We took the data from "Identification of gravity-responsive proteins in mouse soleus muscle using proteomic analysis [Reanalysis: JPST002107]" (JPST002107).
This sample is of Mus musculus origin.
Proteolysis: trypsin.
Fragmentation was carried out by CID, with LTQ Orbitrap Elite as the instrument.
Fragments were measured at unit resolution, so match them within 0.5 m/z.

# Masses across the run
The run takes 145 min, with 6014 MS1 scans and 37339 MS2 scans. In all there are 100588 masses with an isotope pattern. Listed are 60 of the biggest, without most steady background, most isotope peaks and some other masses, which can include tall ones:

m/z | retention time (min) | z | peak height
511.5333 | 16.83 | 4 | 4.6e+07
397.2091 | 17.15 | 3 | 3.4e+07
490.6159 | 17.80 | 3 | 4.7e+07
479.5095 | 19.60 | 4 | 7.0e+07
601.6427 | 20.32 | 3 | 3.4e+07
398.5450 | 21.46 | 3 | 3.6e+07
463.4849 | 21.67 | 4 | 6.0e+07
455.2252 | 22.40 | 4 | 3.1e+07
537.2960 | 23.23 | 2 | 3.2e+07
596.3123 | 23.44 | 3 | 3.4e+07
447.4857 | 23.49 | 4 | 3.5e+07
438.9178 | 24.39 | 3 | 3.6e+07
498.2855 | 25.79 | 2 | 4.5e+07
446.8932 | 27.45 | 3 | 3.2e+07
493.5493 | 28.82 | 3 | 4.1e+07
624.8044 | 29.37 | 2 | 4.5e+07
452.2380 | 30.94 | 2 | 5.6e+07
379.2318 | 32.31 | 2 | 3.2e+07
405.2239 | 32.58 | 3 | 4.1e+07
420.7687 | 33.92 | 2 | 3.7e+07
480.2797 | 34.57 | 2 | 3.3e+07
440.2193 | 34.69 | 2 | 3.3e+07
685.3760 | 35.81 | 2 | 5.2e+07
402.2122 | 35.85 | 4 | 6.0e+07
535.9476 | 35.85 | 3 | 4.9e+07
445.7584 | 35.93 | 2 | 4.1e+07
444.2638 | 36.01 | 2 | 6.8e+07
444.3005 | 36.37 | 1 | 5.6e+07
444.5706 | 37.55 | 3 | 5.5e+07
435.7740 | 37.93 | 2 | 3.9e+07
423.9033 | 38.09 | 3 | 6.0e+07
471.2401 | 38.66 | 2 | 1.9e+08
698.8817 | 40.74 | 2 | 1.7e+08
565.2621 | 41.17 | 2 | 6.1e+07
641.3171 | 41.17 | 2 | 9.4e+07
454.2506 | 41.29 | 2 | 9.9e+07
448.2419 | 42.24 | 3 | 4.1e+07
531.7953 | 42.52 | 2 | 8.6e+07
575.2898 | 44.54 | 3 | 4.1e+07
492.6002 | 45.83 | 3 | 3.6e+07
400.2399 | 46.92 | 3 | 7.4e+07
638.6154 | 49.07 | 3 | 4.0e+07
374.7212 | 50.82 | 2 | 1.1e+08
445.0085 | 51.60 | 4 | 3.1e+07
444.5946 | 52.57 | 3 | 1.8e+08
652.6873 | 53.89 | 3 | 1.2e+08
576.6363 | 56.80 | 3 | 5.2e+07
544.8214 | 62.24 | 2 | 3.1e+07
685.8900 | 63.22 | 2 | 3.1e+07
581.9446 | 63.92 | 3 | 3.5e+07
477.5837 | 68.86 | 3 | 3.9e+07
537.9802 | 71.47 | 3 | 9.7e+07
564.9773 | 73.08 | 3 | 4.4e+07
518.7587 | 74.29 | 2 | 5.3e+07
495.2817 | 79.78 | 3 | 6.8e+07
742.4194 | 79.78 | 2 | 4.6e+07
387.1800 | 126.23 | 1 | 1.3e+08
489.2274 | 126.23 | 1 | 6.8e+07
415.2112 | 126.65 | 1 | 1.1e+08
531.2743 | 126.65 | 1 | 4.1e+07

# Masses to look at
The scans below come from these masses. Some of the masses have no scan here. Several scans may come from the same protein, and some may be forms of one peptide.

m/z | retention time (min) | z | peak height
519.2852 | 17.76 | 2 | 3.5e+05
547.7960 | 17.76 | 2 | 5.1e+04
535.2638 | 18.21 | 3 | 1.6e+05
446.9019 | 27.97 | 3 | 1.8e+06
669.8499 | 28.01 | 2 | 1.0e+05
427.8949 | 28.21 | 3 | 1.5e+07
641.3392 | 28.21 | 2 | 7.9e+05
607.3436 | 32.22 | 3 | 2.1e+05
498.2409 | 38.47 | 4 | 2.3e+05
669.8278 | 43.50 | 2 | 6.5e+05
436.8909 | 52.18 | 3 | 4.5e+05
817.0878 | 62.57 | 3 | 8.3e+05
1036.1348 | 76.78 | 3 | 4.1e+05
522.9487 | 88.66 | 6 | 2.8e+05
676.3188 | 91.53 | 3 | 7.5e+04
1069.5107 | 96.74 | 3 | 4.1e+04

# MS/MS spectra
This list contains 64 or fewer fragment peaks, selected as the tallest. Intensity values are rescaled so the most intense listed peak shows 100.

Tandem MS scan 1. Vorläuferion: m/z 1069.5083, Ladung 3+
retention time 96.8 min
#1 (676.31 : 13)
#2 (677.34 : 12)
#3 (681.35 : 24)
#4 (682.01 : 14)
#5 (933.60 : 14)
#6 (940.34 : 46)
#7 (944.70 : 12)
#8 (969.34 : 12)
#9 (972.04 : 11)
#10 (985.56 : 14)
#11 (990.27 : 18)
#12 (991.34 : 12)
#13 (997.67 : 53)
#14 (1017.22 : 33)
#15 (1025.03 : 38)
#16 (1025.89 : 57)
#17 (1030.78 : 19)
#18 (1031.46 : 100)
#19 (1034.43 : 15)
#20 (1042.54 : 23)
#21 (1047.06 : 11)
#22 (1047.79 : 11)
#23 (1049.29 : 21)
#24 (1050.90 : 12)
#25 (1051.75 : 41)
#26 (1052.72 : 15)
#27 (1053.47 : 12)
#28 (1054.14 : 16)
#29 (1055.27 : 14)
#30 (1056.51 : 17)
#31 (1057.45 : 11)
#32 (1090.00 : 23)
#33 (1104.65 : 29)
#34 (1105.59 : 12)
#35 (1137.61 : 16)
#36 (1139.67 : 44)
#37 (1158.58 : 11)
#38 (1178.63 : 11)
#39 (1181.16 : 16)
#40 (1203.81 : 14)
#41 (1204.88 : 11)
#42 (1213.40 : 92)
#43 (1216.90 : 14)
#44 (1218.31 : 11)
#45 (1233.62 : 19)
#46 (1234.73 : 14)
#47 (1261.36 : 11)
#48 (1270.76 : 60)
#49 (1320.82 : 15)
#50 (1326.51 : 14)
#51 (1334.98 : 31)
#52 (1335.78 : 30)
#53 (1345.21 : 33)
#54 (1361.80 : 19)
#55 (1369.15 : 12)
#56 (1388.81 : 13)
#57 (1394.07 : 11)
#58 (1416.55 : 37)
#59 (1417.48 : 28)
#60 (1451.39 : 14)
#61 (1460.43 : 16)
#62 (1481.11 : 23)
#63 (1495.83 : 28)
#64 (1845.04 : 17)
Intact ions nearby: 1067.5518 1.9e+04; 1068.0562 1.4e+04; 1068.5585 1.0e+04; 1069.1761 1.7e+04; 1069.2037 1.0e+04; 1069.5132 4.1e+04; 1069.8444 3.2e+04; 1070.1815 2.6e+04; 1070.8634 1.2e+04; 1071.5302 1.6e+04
Suggested sequence: DTGTYEDFVEGLRVFDKEGN(+0.98)GTVMGAELR (toss-up)
From: Myosin light chain 3 (Myl3, P09542), if the peptide is right
Matched peaks: y(6) = 676.31 | y(13)^2+ = 682.01 | y(9) = 933.60 | y(17)^2+ = 940.34 | y(19)^2+ = 1025.89 | y(28)^3+ or y(10)-NH3 = 1031.46 | b(18)-H2O^2+ = 1042.54 | b(18)^2+ = 1051.75 | y(20)^2+ = 1090.00 | b(20)^2+ = 1137.61 | y(21)^2+ = 1139.67 | y(22)^2+ = 1213.40 | b(22)^2+ = 1216.90 | y(23)^2+ = 1270.76 | y(24)^2+ = 1334.98 | y(25)^2+ = 1416.55 | b(27)-H2O^2+ = 1451.39 | b(27)^2+ = 1460.43 | y(27)^2+ = 1495.83

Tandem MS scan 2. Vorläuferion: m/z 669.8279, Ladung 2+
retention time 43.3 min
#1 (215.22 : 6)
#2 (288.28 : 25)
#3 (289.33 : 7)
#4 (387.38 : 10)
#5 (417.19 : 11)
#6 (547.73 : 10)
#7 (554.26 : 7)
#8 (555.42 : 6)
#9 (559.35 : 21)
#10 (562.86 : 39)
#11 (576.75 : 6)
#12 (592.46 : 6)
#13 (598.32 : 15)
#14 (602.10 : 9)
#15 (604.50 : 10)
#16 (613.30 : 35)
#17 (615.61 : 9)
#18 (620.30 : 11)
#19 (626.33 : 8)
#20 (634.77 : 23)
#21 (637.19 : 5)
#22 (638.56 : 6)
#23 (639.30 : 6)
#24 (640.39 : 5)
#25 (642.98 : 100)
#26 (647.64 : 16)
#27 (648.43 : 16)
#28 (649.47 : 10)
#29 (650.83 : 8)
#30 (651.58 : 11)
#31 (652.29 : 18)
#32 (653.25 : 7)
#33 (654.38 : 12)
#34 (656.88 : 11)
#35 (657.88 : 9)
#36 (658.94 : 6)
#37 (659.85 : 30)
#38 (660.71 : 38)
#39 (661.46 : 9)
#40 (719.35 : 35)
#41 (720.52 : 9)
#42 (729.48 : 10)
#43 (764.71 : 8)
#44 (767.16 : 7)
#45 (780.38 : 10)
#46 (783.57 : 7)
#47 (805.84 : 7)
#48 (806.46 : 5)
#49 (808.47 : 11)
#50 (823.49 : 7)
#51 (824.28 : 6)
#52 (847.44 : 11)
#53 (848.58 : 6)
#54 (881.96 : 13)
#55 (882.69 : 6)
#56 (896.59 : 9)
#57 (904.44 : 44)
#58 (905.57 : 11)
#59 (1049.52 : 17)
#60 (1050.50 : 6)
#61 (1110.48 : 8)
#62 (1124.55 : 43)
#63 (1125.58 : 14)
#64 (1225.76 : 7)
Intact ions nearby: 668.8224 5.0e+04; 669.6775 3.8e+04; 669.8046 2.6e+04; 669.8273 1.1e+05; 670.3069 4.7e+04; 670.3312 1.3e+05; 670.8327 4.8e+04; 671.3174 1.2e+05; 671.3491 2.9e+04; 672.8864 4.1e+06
Suggested sequence: unassigned

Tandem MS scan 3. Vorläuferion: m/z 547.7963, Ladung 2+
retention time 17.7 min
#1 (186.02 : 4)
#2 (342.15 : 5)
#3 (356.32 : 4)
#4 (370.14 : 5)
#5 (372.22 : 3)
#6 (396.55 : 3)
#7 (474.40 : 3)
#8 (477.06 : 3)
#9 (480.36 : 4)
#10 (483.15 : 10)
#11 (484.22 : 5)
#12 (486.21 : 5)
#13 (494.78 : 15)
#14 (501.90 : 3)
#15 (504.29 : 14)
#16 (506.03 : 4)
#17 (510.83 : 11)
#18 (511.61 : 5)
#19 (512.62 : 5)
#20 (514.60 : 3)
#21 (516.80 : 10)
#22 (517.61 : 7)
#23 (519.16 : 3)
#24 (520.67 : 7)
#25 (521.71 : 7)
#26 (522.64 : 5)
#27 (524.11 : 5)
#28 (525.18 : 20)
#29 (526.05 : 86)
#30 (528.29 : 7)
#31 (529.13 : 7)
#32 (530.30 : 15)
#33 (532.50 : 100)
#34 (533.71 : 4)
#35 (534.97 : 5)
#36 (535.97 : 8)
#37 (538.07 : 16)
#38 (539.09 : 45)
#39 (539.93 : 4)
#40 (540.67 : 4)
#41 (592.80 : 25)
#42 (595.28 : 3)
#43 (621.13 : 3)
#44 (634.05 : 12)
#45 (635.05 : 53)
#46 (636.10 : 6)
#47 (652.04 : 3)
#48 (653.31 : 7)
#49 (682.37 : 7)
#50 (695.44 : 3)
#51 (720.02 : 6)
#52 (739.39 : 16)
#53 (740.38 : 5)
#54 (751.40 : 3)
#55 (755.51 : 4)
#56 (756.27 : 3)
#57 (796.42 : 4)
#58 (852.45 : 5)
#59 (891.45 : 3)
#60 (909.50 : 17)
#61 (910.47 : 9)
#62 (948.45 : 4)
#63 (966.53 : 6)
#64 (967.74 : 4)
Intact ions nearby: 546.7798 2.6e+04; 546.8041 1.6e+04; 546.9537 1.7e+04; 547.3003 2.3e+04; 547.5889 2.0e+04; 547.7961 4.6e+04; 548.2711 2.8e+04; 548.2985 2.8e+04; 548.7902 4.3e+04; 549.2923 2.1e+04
Suggested sequence: K(+57.02)GIGPTYSSK (long shot); alternatively (+57.02)-KGIGPTYSSK (long shot)
From: Adenylosuccinate synthetase isozyme 1 (Adss1, P28650), if the peptide is right
Matched peaks for the leading candidate: b(3) = 356.32 | parent-H2O^2+ = 539.09 | y(6) = 682.37 | y(7) = 739.39 | y(7) isotope = 740.38 | y(8) = 852.45 | y(9)-H2O = 891.45 | y(9) = 909.50 | y(9) isotope = 910.47 | b(9) = 948.45

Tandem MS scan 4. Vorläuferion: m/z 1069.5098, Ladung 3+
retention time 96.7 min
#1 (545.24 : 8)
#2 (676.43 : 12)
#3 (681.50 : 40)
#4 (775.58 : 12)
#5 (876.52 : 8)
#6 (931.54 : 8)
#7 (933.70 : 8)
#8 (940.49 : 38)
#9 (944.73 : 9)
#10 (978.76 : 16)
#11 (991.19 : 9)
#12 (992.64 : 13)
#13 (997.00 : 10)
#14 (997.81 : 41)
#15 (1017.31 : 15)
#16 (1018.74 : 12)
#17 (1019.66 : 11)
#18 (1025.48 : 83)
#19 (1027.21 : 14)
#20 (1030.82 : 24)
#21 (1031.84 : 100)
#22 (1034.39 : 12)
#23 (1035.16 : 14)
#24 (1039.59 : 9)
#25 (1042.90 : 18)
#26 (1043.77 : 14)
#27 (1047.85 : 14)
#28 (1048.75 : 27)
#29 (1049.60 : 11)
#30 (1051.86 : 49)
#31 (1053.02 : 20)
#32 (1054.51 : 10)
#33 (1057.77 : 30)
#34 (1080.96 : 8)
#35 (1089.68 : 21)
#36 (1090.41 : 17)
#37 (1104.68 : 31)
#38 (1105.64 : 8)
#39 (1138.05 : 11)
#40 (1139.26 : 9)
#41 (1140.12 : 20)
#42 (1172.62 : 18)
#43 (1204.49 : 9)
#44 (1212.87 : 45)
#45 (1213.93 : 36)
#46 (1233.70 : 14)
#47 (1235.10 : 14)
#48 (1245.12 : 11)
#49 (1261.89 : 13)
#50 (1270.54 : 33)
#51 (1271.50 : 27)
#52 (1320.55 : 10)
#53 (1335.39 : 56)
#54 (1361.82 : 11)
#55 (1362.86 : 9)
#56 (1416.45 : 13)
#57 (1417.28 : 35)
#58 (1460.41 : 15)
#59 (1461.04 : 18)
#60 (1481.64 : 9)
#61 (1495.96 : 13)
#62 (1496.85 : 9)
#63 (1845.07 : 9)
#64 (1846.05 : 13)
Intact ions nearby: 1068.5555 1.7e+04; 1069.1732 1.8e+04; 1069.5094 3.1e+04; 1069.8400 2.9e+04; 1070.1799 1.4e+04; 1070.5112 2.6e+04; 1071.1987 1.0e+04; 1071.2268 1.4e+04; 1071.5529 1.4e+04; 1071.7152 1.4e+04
Suggested sequence: DTGTYEDFVEGLRVFDKEGN(+0.98)GTVMGAELR (likely)
From: Myosin light chain 3 (Myl3, P09542), if the peptide is right
Matched peaks: y(5) = 545.24 | y(6) = 676.43 | y(7) = 775.58 | y(8) = 876.52 | y(9) = 933.70 | y(17)^2+ = 940.49 | y(26)^3+ or b(17)-NH3^2+ = 978.76 | y(18)^2+ = 997.00 | y(19)^2+ = 1025.48 | y(10) = 1048.75 | y(10) isotope = 1049.60 | b(18)^2+ = 1051.86 | y(20)^2+ = 1090.41 | y(22)^2+ = 1212.87 | y(23)^2+ = 1270.54 | y(24)^2+ = 1335.39 | b(27)^2+ = 1460.41 | y(27)^2+ = 1495.96

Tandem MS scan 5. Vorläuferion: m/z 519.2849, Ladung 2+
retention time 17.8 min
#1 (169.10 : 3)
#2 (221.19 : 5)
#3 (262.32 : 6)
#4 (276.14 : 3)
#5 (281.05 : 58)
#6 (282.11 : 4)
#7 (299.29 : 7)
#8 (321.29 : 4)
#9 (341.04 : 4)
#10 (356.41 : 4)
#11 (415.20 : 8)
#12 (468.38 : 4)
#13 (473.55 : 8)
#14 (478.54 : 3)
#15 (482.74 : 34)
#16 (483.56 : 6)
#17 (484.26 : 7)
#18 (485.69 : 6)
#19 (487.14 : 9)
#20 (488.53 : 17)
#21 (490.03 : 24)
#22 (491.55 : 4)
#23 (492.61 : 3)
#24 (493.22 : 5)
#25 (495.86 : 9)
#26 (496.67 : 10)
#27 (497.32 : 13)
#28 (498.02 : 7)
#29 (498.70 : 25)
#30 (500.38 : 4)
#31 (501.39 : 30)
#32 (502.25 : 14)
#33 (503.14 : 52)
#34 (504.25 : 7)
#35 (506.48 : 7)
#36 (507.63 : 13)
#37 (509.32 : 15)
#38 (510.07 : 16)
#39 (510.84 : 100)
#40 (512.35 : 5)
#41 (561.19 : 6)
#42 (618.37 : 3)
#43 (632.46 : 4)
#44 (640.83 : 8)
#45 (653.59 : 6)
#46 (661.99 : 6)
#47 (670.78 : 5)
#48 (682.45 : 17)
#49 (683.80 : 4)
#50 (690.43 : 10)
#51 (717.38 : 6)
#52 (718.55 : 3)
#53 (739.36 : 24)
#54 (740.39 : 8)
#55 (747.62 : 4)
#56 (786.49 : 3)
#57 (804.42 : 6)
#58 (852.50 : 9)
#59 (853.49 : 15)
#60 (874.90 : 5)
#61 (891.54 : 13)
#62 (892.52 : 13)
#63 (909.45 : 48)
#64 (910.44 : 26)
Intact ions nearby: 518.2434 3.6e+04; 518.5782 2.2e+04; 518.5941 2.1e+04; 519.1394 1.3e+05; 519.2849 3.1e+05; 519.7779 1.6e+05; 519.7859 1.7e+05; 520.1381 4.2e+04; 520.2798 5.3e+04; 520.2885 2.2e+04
Suggested sequence: KGIGPTYSSK (near certain)
From: Adenylosuccinate synthetase isozyme 1 (Adss1, P28650)
Matched peaks: b(2)-NH3 = 169.10 | b(3) = 299.29 | y(3) = 321.29 | b(4) = 356.41 | y(4) = 484.26 | y(6) = 682.45 | b(7) = 717.38 | b(7) isotope = 718.55 | y(7) = 739.36 | y(7) isotope = 740.39 | b(8)-H2O = 786.49 | b(8) = 804.42 | y(8) = 852.50 | b(9) = 891.54 | y(9)-NH3 = 892.52 | y(9) = 909.45 | y(9) isotope = 910.44

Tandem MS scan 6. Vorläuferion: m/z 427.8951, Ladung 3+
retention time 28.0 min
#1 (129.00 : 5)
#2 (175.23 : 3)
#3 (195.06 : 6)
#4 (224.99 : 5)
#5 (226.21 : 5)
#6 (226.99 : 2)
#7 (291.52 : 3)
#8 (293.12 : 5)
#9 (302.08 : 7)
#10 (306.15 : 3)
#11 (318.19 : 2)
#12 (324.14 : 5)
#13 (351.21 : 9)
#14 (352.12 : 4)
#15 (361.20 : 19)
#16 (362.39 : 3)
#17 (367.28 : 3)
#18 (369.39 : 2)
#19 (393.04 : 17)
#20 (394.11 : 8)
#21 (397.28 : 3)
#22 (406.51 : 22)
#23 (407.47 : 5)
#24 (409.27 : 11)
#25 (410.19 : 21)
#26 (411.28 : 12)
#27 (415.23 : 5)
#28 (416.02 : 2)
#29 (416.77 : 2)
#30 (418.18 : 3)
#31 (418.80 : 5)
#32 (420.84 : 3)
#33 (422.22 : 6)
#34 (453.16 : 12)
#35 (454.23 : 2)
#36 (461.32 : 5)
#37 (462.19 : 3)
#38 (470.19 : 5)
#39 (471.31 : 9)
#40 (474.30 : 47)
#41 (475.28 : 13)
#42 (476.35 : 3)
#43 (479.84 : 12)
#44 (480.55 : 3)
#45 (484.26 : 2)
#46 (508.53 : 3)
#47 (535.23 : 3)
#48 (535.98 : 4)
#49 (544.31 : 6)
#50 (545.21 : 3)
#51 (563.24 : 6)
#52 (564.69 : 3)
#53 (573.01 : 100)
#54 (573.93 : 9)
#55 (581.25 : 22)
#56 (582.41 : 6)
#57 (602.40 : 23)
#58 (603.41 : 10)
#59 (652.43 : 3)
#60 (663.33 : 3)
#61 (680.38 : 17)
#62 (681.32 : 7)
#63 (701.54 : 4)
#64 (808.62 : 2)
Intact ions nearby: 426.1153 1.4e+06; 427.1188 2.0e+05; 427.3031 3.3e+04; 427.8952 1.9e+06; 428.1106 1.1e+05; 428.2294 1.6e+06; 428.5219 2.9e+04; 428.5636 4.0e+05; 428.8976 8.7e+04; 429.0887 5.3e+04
Suggested sequence: HGEEQVKIWR (near certain)
From: Phosphoglycerate mutase 2 (Pgam2, O70250)
Matched peaks: y(1) = 175.23 | b(2) = 195.06 | b(3)-H2O = 306.15 | b(3) = 324.14 | y(5)^2+ = 351.21 | y(2) = 361.20 | y(2) isotope = 362.39 | y(6)^2+ = 415.23 | b(4) = 453.16 | b(4) isotope = 454.23 | b(8)^2+ = 461.32 | y(3) = 474.30 | y(3) isotope = 475.28 | y(7)^2+ = 479.84 | y(8)^2+ = 544.31 | b(5)-H2O = 563.24 | y(9)^2+ = 573.01 | b(5) = 581.25 | b(5) isotope = 582.41 | y(4) = 602.40 | y(4) isotope = 603.41 | b(6) = 680.38 | b(6) isotope = 681.32 | y(5) = 701.54

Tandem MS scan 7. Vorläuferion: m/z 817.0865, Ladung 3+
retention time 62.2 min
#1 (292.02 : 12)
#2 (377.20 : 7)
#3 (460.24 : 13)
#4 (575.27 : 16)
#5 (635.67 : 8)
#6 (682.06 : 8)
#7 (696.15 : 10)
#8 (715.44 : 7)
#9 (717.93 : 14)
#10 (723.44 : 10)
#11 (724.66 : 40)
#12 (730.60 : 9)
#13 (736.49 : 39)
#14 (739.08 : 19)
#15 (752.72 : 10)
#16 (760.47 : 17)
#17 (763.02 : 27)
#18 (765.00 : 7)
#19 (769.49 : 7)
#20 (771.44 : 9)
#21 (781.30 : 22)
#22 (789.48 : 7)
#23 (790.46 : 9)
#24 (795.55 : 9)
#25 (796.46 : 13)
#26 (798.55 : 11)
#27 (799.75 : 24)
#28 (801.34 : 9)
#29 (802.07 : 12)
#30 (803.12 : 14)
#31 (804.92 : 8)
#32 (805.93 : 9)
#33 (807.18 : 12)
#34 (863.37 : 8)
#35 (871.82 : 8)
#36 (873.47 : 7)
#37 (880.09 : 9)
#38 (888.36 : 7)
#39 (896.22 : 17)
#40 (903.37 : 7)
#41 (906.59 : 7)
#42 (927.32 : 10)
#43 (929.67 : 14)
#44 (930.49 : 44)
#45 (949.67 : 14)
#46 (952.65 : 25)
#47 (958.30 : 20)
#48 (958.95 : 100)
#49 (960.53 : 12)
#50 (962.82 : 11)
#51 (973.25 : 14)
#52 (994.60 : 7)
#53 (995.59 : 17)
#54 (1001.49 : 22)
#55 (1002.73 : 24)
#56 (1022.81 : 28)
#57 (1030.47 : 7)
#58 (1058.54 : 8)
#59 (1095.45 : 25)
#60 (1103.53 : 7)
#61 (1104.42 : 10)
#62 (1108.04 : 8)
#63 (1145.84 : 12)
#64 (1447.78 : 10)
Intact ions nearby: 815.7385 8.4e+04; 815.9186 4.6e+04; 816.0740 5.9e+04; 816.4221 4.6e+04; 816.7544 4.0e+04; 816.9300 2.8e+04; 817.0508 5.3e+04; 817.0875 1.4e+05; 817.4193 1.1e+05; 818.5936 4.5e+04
Suggested sequence: no reliable match

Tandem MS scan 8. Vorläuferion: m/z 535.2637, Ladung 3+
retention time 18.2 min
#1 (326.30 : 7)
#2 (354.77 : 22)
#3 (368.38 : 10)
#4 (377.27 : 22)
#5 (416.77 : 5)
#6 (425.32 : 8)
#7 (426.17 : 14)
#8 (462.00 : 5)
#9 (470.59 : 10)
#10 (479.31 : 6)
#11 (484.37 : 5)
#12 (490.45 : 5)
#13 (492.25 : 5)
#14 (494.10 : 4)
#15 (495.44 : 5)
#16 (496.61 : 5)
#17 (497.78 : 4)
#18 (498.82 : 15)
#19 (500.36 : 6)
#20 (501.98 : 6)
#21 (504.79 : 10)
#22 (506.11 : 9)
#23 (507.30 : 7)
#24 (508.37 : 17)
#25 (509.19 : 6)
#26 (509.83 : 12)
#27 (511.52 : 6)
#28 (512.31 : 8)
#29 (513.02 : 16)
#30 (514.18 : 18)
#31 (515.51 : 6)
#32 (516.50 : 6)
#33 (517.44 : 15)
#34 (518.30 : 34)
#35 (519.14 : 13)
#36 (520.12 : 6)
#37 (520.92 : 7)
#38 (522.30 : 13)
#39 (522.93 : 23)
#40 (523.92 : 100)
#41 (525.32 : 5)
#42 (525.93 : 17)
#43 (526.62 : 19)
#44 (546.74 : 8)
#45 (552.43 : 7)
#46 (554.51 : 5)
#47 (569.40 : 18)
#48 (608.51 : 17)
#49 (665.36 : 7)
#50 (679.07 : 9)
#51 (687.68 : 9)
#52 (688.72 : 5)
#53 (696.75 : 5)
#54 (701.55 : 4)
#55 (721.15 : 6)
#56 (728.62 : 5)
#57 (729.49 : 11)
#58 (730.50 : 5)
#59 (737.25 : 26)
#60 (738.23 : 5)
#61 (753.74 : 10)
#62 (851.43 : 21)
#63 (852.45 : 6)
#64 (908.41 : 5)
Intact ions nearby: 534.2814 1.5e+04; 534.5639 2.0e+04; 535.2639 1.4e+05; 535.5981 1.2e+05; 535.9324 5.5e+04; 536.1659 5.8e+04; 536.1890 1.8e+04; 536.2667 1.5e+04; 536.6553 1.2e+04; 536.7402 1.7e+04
Suggested sequence: unidentified

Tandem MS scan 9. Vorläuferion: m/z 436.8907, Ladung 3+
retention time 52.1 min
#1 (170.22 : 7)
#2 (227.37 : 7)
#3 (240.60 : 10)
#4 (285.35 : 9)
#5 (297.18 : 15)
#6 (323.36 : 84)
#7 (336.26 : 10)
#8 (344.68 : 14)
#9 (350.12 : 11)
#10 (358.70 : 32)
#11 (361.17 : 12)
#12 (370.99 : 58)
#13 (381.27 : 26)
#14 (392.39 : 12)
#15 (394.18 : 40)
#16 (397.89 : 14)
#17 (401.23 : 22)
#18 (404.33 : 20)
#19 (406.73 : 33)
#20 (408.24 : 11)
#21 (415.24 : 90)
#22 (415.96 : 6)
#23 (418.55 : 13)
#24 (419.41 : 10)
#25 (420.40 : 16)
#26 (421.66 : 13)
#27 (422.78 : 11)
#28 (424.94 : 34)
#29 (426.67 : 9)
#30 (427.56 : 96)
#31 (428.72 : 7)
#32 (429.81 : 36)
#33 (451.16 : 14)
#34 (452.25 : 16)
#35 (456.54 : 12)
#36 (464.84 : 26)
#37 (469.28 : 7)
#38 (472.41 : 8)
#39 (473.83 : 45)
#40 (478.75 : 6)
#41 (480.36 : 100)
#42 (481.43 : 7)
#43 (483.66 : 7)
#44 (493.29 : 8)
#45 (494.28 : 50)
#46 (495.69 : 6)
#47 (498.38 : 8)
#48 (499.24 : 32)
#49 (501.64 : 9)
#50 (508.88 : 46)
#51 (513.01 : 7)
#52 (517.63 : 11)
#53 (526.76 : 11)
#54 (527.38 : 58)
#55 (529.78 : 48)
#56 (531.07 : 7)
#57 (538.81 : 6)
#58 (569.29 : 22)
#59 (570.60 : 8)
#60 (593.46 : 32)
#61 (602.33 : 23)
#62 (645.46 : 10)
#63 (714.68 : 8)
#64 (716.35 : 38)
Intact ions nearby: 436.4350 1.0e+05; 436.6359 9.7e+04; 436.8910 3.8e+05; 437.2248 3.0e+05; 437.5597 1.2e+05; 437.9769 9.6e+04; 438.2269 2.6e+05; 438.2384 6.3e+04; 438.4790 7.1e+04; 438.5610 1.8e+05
Suggested sequence: unknown

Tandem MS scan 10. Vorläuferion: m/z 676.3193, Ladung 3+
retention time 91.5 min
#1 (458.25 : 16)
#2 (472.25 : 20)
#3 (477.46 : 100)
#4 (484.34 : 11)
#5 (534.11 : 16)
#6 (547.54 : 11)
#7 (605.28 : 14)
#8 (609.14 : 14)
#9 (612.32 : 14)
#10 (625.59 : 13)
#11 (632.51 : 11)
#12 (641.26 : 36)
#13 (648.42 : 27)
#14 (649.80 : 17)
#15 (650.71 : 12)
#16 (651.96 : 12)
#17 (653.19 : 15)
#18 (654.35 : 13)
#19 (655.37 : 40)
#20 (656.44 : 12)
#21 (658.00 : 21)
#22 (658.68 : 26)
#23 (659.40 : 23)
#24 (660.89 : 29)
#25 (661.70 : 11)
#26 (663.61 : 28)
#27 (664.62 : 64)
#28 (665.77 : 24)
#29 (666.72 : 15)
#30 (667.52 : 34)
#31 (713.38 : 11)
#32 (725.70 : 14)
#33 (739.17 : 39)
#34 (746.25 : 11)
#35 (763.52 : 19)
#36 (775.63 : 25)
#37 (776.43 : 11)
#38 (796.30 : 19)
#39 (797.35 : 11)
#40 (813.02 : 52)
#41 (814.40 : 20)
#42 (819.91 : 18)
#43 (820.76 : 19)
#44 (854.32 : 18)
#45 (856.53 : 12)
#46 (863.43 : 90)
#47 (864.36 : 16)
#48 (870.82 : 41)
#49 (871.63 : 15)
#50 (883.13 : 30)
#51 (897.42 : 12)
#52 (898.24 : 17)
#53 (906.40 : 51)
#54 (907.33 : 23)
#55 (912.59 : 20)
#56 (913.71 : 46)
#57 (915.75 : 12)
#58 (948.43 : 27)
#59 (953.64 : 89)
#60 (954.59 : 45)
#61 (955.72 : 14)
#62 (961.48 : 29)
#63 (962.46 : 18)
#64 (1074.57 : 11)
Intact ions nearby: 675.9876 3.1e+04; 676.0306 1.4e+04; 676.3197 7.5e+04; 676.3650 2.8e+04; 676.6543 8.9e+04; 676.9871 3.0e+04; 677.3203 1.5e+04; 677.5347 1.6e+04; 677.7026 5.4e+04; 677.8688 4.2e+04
Suggested sequence: (+43.01)-MM(+15.99)DFETFLPMLQHISK (toss-up); alternatively (+43.01)-M(+15.99)MDFETFLPMLQHISK (long shot)
From: Myosin light chain 3 (Myl3, P09542)
Matched peaks for the leading candidate: y(8)^2+ = 477.46 | y(4) = 484.34 | y(9)^2+ = 534.11 | y(5) = 612.32 | b(10)^2+ = 651.96 | y(11)^2+ = 658.00 | b(6)-H2O or y(13)^2+ = 796.30 | b(6) = 814.40 | y(7) = 856.53 | b(14)^2+ = 897.42 | y(8) = 953.64 | y(8) isotope = 954.59 | b(7) = 961.48 | b(7) isotope = 962.46 | b(8) = 1074.57

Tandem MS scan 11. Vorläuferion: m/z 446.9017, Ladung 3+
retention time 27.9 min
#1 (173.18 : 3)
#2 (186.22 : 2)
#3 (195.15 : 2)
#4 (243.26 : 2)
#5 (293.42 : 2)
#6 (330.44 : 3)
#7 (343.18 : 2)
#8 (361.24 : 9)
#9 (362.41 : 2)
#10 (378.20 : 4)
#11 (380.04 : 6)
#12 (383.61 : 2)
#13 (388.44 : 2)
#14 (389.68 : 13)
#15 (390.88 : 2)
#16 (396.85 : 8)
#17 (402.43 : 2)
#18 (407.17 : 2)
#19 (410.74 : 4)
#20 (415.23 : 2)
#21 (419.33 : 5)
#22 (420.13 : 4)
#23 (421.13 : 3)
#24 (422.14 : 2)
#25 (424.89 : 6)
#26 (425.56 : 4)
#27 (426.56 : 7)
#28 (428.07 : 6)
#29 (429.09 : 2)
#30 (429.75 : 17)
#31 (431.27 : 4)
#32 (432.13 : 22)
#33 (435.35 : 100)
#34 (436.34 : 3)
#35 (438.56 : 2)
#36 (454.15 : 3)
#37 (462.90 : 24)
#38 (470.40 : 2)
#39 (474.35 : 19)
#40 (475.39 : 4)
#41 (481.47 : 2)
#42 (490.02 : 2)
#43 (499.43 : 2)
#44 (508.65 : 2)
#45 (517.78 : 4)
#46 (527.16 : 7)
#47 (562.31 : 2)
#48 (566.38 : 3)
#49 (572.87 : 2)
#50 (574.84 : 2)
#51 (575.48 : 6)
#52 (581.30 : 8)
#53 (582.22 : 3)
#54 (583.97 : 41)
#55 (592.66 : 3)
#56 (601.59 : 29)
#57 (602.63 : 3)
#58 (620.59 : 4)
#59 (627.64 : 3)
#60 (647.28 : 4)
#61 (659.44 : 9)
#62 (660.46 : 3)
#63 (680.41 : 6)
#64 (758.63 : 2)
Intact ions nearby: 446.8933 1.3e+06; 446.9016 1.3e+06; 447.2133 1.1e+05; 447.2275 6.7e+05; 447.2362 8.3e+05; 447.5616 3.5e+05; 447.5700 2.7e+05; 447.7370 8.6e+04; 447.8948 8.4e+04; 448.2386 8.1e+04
Compared with scan 6, the neutral mass is about 57.02 Da heavier. The peaks in common include scan 6's b(2), b(5), b(6), y(2) and y(3). Moved by the same mass, divided by the ion's charge: scan 6's y(4) to 659.44, y(8)^2+ to 572.87, y(9)^2+ to 601.59.
Suggested sequence: HGEEQVK(+57.02)IWR (very likely)
From: Phosphoglycerate mutase 2 (Pgam2, O70250)
Matched peaks: b(2) = 195.15 | y(2) = 361.24 | y(2) isotope = 362.41 | y(3) = 474.35 | y(3) isotope = 475.39 | y(8)^2+ = 572.87 | b(5) = 581.30 | b(5) isotope = 582.22 | y(9)^2+ = 601.59 | y(4) = 659.44 | y(4) isotope = 660.46 | b(6) = 680.41

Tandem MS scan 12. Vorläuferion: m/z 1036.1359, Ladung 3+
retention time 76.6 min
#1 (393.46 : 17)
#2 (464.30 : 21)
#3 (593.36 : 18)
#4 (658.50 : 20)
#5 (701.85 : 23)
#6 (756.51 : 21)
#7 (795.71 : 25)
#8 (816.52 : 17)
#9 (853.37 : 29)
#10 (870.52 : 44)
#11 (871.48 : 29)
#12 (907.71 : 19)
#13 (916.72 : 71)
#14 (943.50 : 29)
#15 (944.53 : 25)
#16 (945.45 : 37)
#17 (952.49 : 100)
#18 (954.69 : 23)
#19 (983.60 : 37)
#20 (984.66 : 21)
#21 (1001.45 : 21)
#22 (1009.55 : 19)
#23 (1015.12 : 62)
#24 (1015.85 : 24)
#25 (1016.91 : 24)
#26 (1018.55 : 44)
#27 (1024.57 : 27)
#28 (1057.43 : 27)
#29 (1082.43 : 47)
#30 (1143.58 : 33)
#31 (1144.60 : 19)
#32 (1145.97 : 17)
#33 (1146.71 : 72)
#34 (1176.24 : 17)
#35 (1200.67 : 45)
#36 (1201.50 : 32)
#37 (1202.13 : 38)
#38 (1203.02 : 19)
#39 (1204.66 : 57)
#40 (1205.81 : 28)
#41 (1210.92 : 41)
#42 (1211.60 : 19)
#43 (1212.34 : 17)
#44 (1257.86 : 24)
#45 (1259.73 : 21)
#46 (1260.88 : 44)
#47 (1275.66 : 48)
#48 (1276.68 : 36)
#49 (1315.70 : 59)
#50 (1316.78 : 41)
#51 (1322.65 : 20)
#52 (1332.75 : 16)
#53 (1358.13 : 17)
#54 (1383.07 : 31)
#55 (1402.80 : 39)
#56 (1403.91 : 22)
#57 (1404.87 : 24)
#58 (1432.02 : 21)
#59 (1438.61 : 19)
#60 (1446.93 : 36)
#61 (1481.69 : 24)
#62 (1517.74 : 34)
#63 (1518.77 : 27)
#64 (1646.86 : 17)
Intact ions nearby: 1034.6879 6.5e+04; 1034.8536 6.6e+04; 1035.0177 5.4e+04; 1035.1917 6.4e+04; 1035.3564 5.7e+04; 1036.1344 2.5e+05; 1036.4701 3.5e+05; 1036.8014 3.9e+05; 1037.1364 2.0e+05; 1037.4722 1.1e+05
Suggested sequence: LTEDEVEKLM(+15.99)AGQEDSN(+0.98)GC(+57.02)INYEAFVK (very likely)
From: Myosin light chain 3 (Myl3, P09542)
Matched peaks: y(3) = 393.46 | y(4) = 464.30 | y(5) = 593.36 | y(11)^2+ = 658.50 | y(12)^2+ = 701.85 | y(6) = 756.51 | b(14)^2+ = 795.71 | b(7) = 816.52 | b(15)^2+ or y(7)-NH3 = 853.37 | y(7) = 870.52 | y(7) isotope = 871.48 | y(16)^2+ = 916.72 | y(8) = 983.60 | y(8) isotope = 984.66 | y(19)^2+ = 1082.43 | y(9) = 1143.58 | y(9) isotope = 1144.60 | y(20)^2+ = 1145.97 | b(21)^2+ = 1176.24 | y(10) = 1200.67 | y(10) isotope = 1201.50 | b(10) = 1204.66 | b(10) isotope = 1205.81 | y(21)^2+ = 1210.92 | b(22)^2+ = 1257.86 | b(11) = 1275.66 | b(11) isotope = 1276.68 | y(11) = 1315.70 | y(11) isotope = 1316.78 | b(12) = 1332.75 | y(12) = 1402.80 | y(12) isotope = 1403.91 | y(25)^2+ = 1446.93 | y(13) = 1517.74 | y(13) isotope = 1518.77 | y(14) = 1646.86

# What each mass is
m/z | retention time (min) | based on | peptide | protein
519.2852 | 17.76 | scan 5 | KGIGPTYSSK | Adss1
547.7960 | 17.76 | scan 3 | K(+57.02)GIGPTYSSK (only a guess) | Adss1, if the peptide is right
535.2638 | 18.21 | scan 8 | unlabelled | -
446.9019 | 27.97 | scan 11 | HGEEQVK(+57.02)IWR | Pgam2
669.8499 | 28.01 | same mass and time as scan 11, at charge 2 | HGEEQVK(+57.02)IWR | Pgam2
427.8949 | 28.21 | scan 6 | HGEEQVKIWR | Pgam2
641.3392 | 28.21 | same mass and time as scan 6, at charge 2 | HGEEQVKIWR | Pgam2
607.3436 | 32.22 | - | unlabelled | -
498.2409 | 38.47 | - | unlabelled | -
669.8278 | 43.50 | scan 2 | unlabelled | -
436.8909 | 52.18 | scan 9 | unlabelled | -
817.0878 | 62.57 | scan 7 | unlabelled | -
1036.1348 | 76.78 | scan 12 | LTEDEVEKLM(+15.99)AGQEDSN(+0.98)GC(+57.02)INYEAFVK | Myl3
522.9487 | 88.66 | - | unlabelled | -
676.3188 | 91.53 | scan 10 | (+43.01)-MM(+15.99)DFETFLPMLQHISK (site uncertain) | Myl3
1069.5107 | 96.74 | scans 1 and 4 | DTGTYEDFVEGLRVFDKEGN(+0.98)GTVMGAELR (uncertain) | Myl3, if the peptide is right

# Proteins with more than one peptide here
- Scans 10 and 12: 2 peptides of Myosin light chain 3 (Myl3, P09542). These scans cover residues 117-132 and 173-199 of its 204 residues. Scans 1 and 4 may belong here too.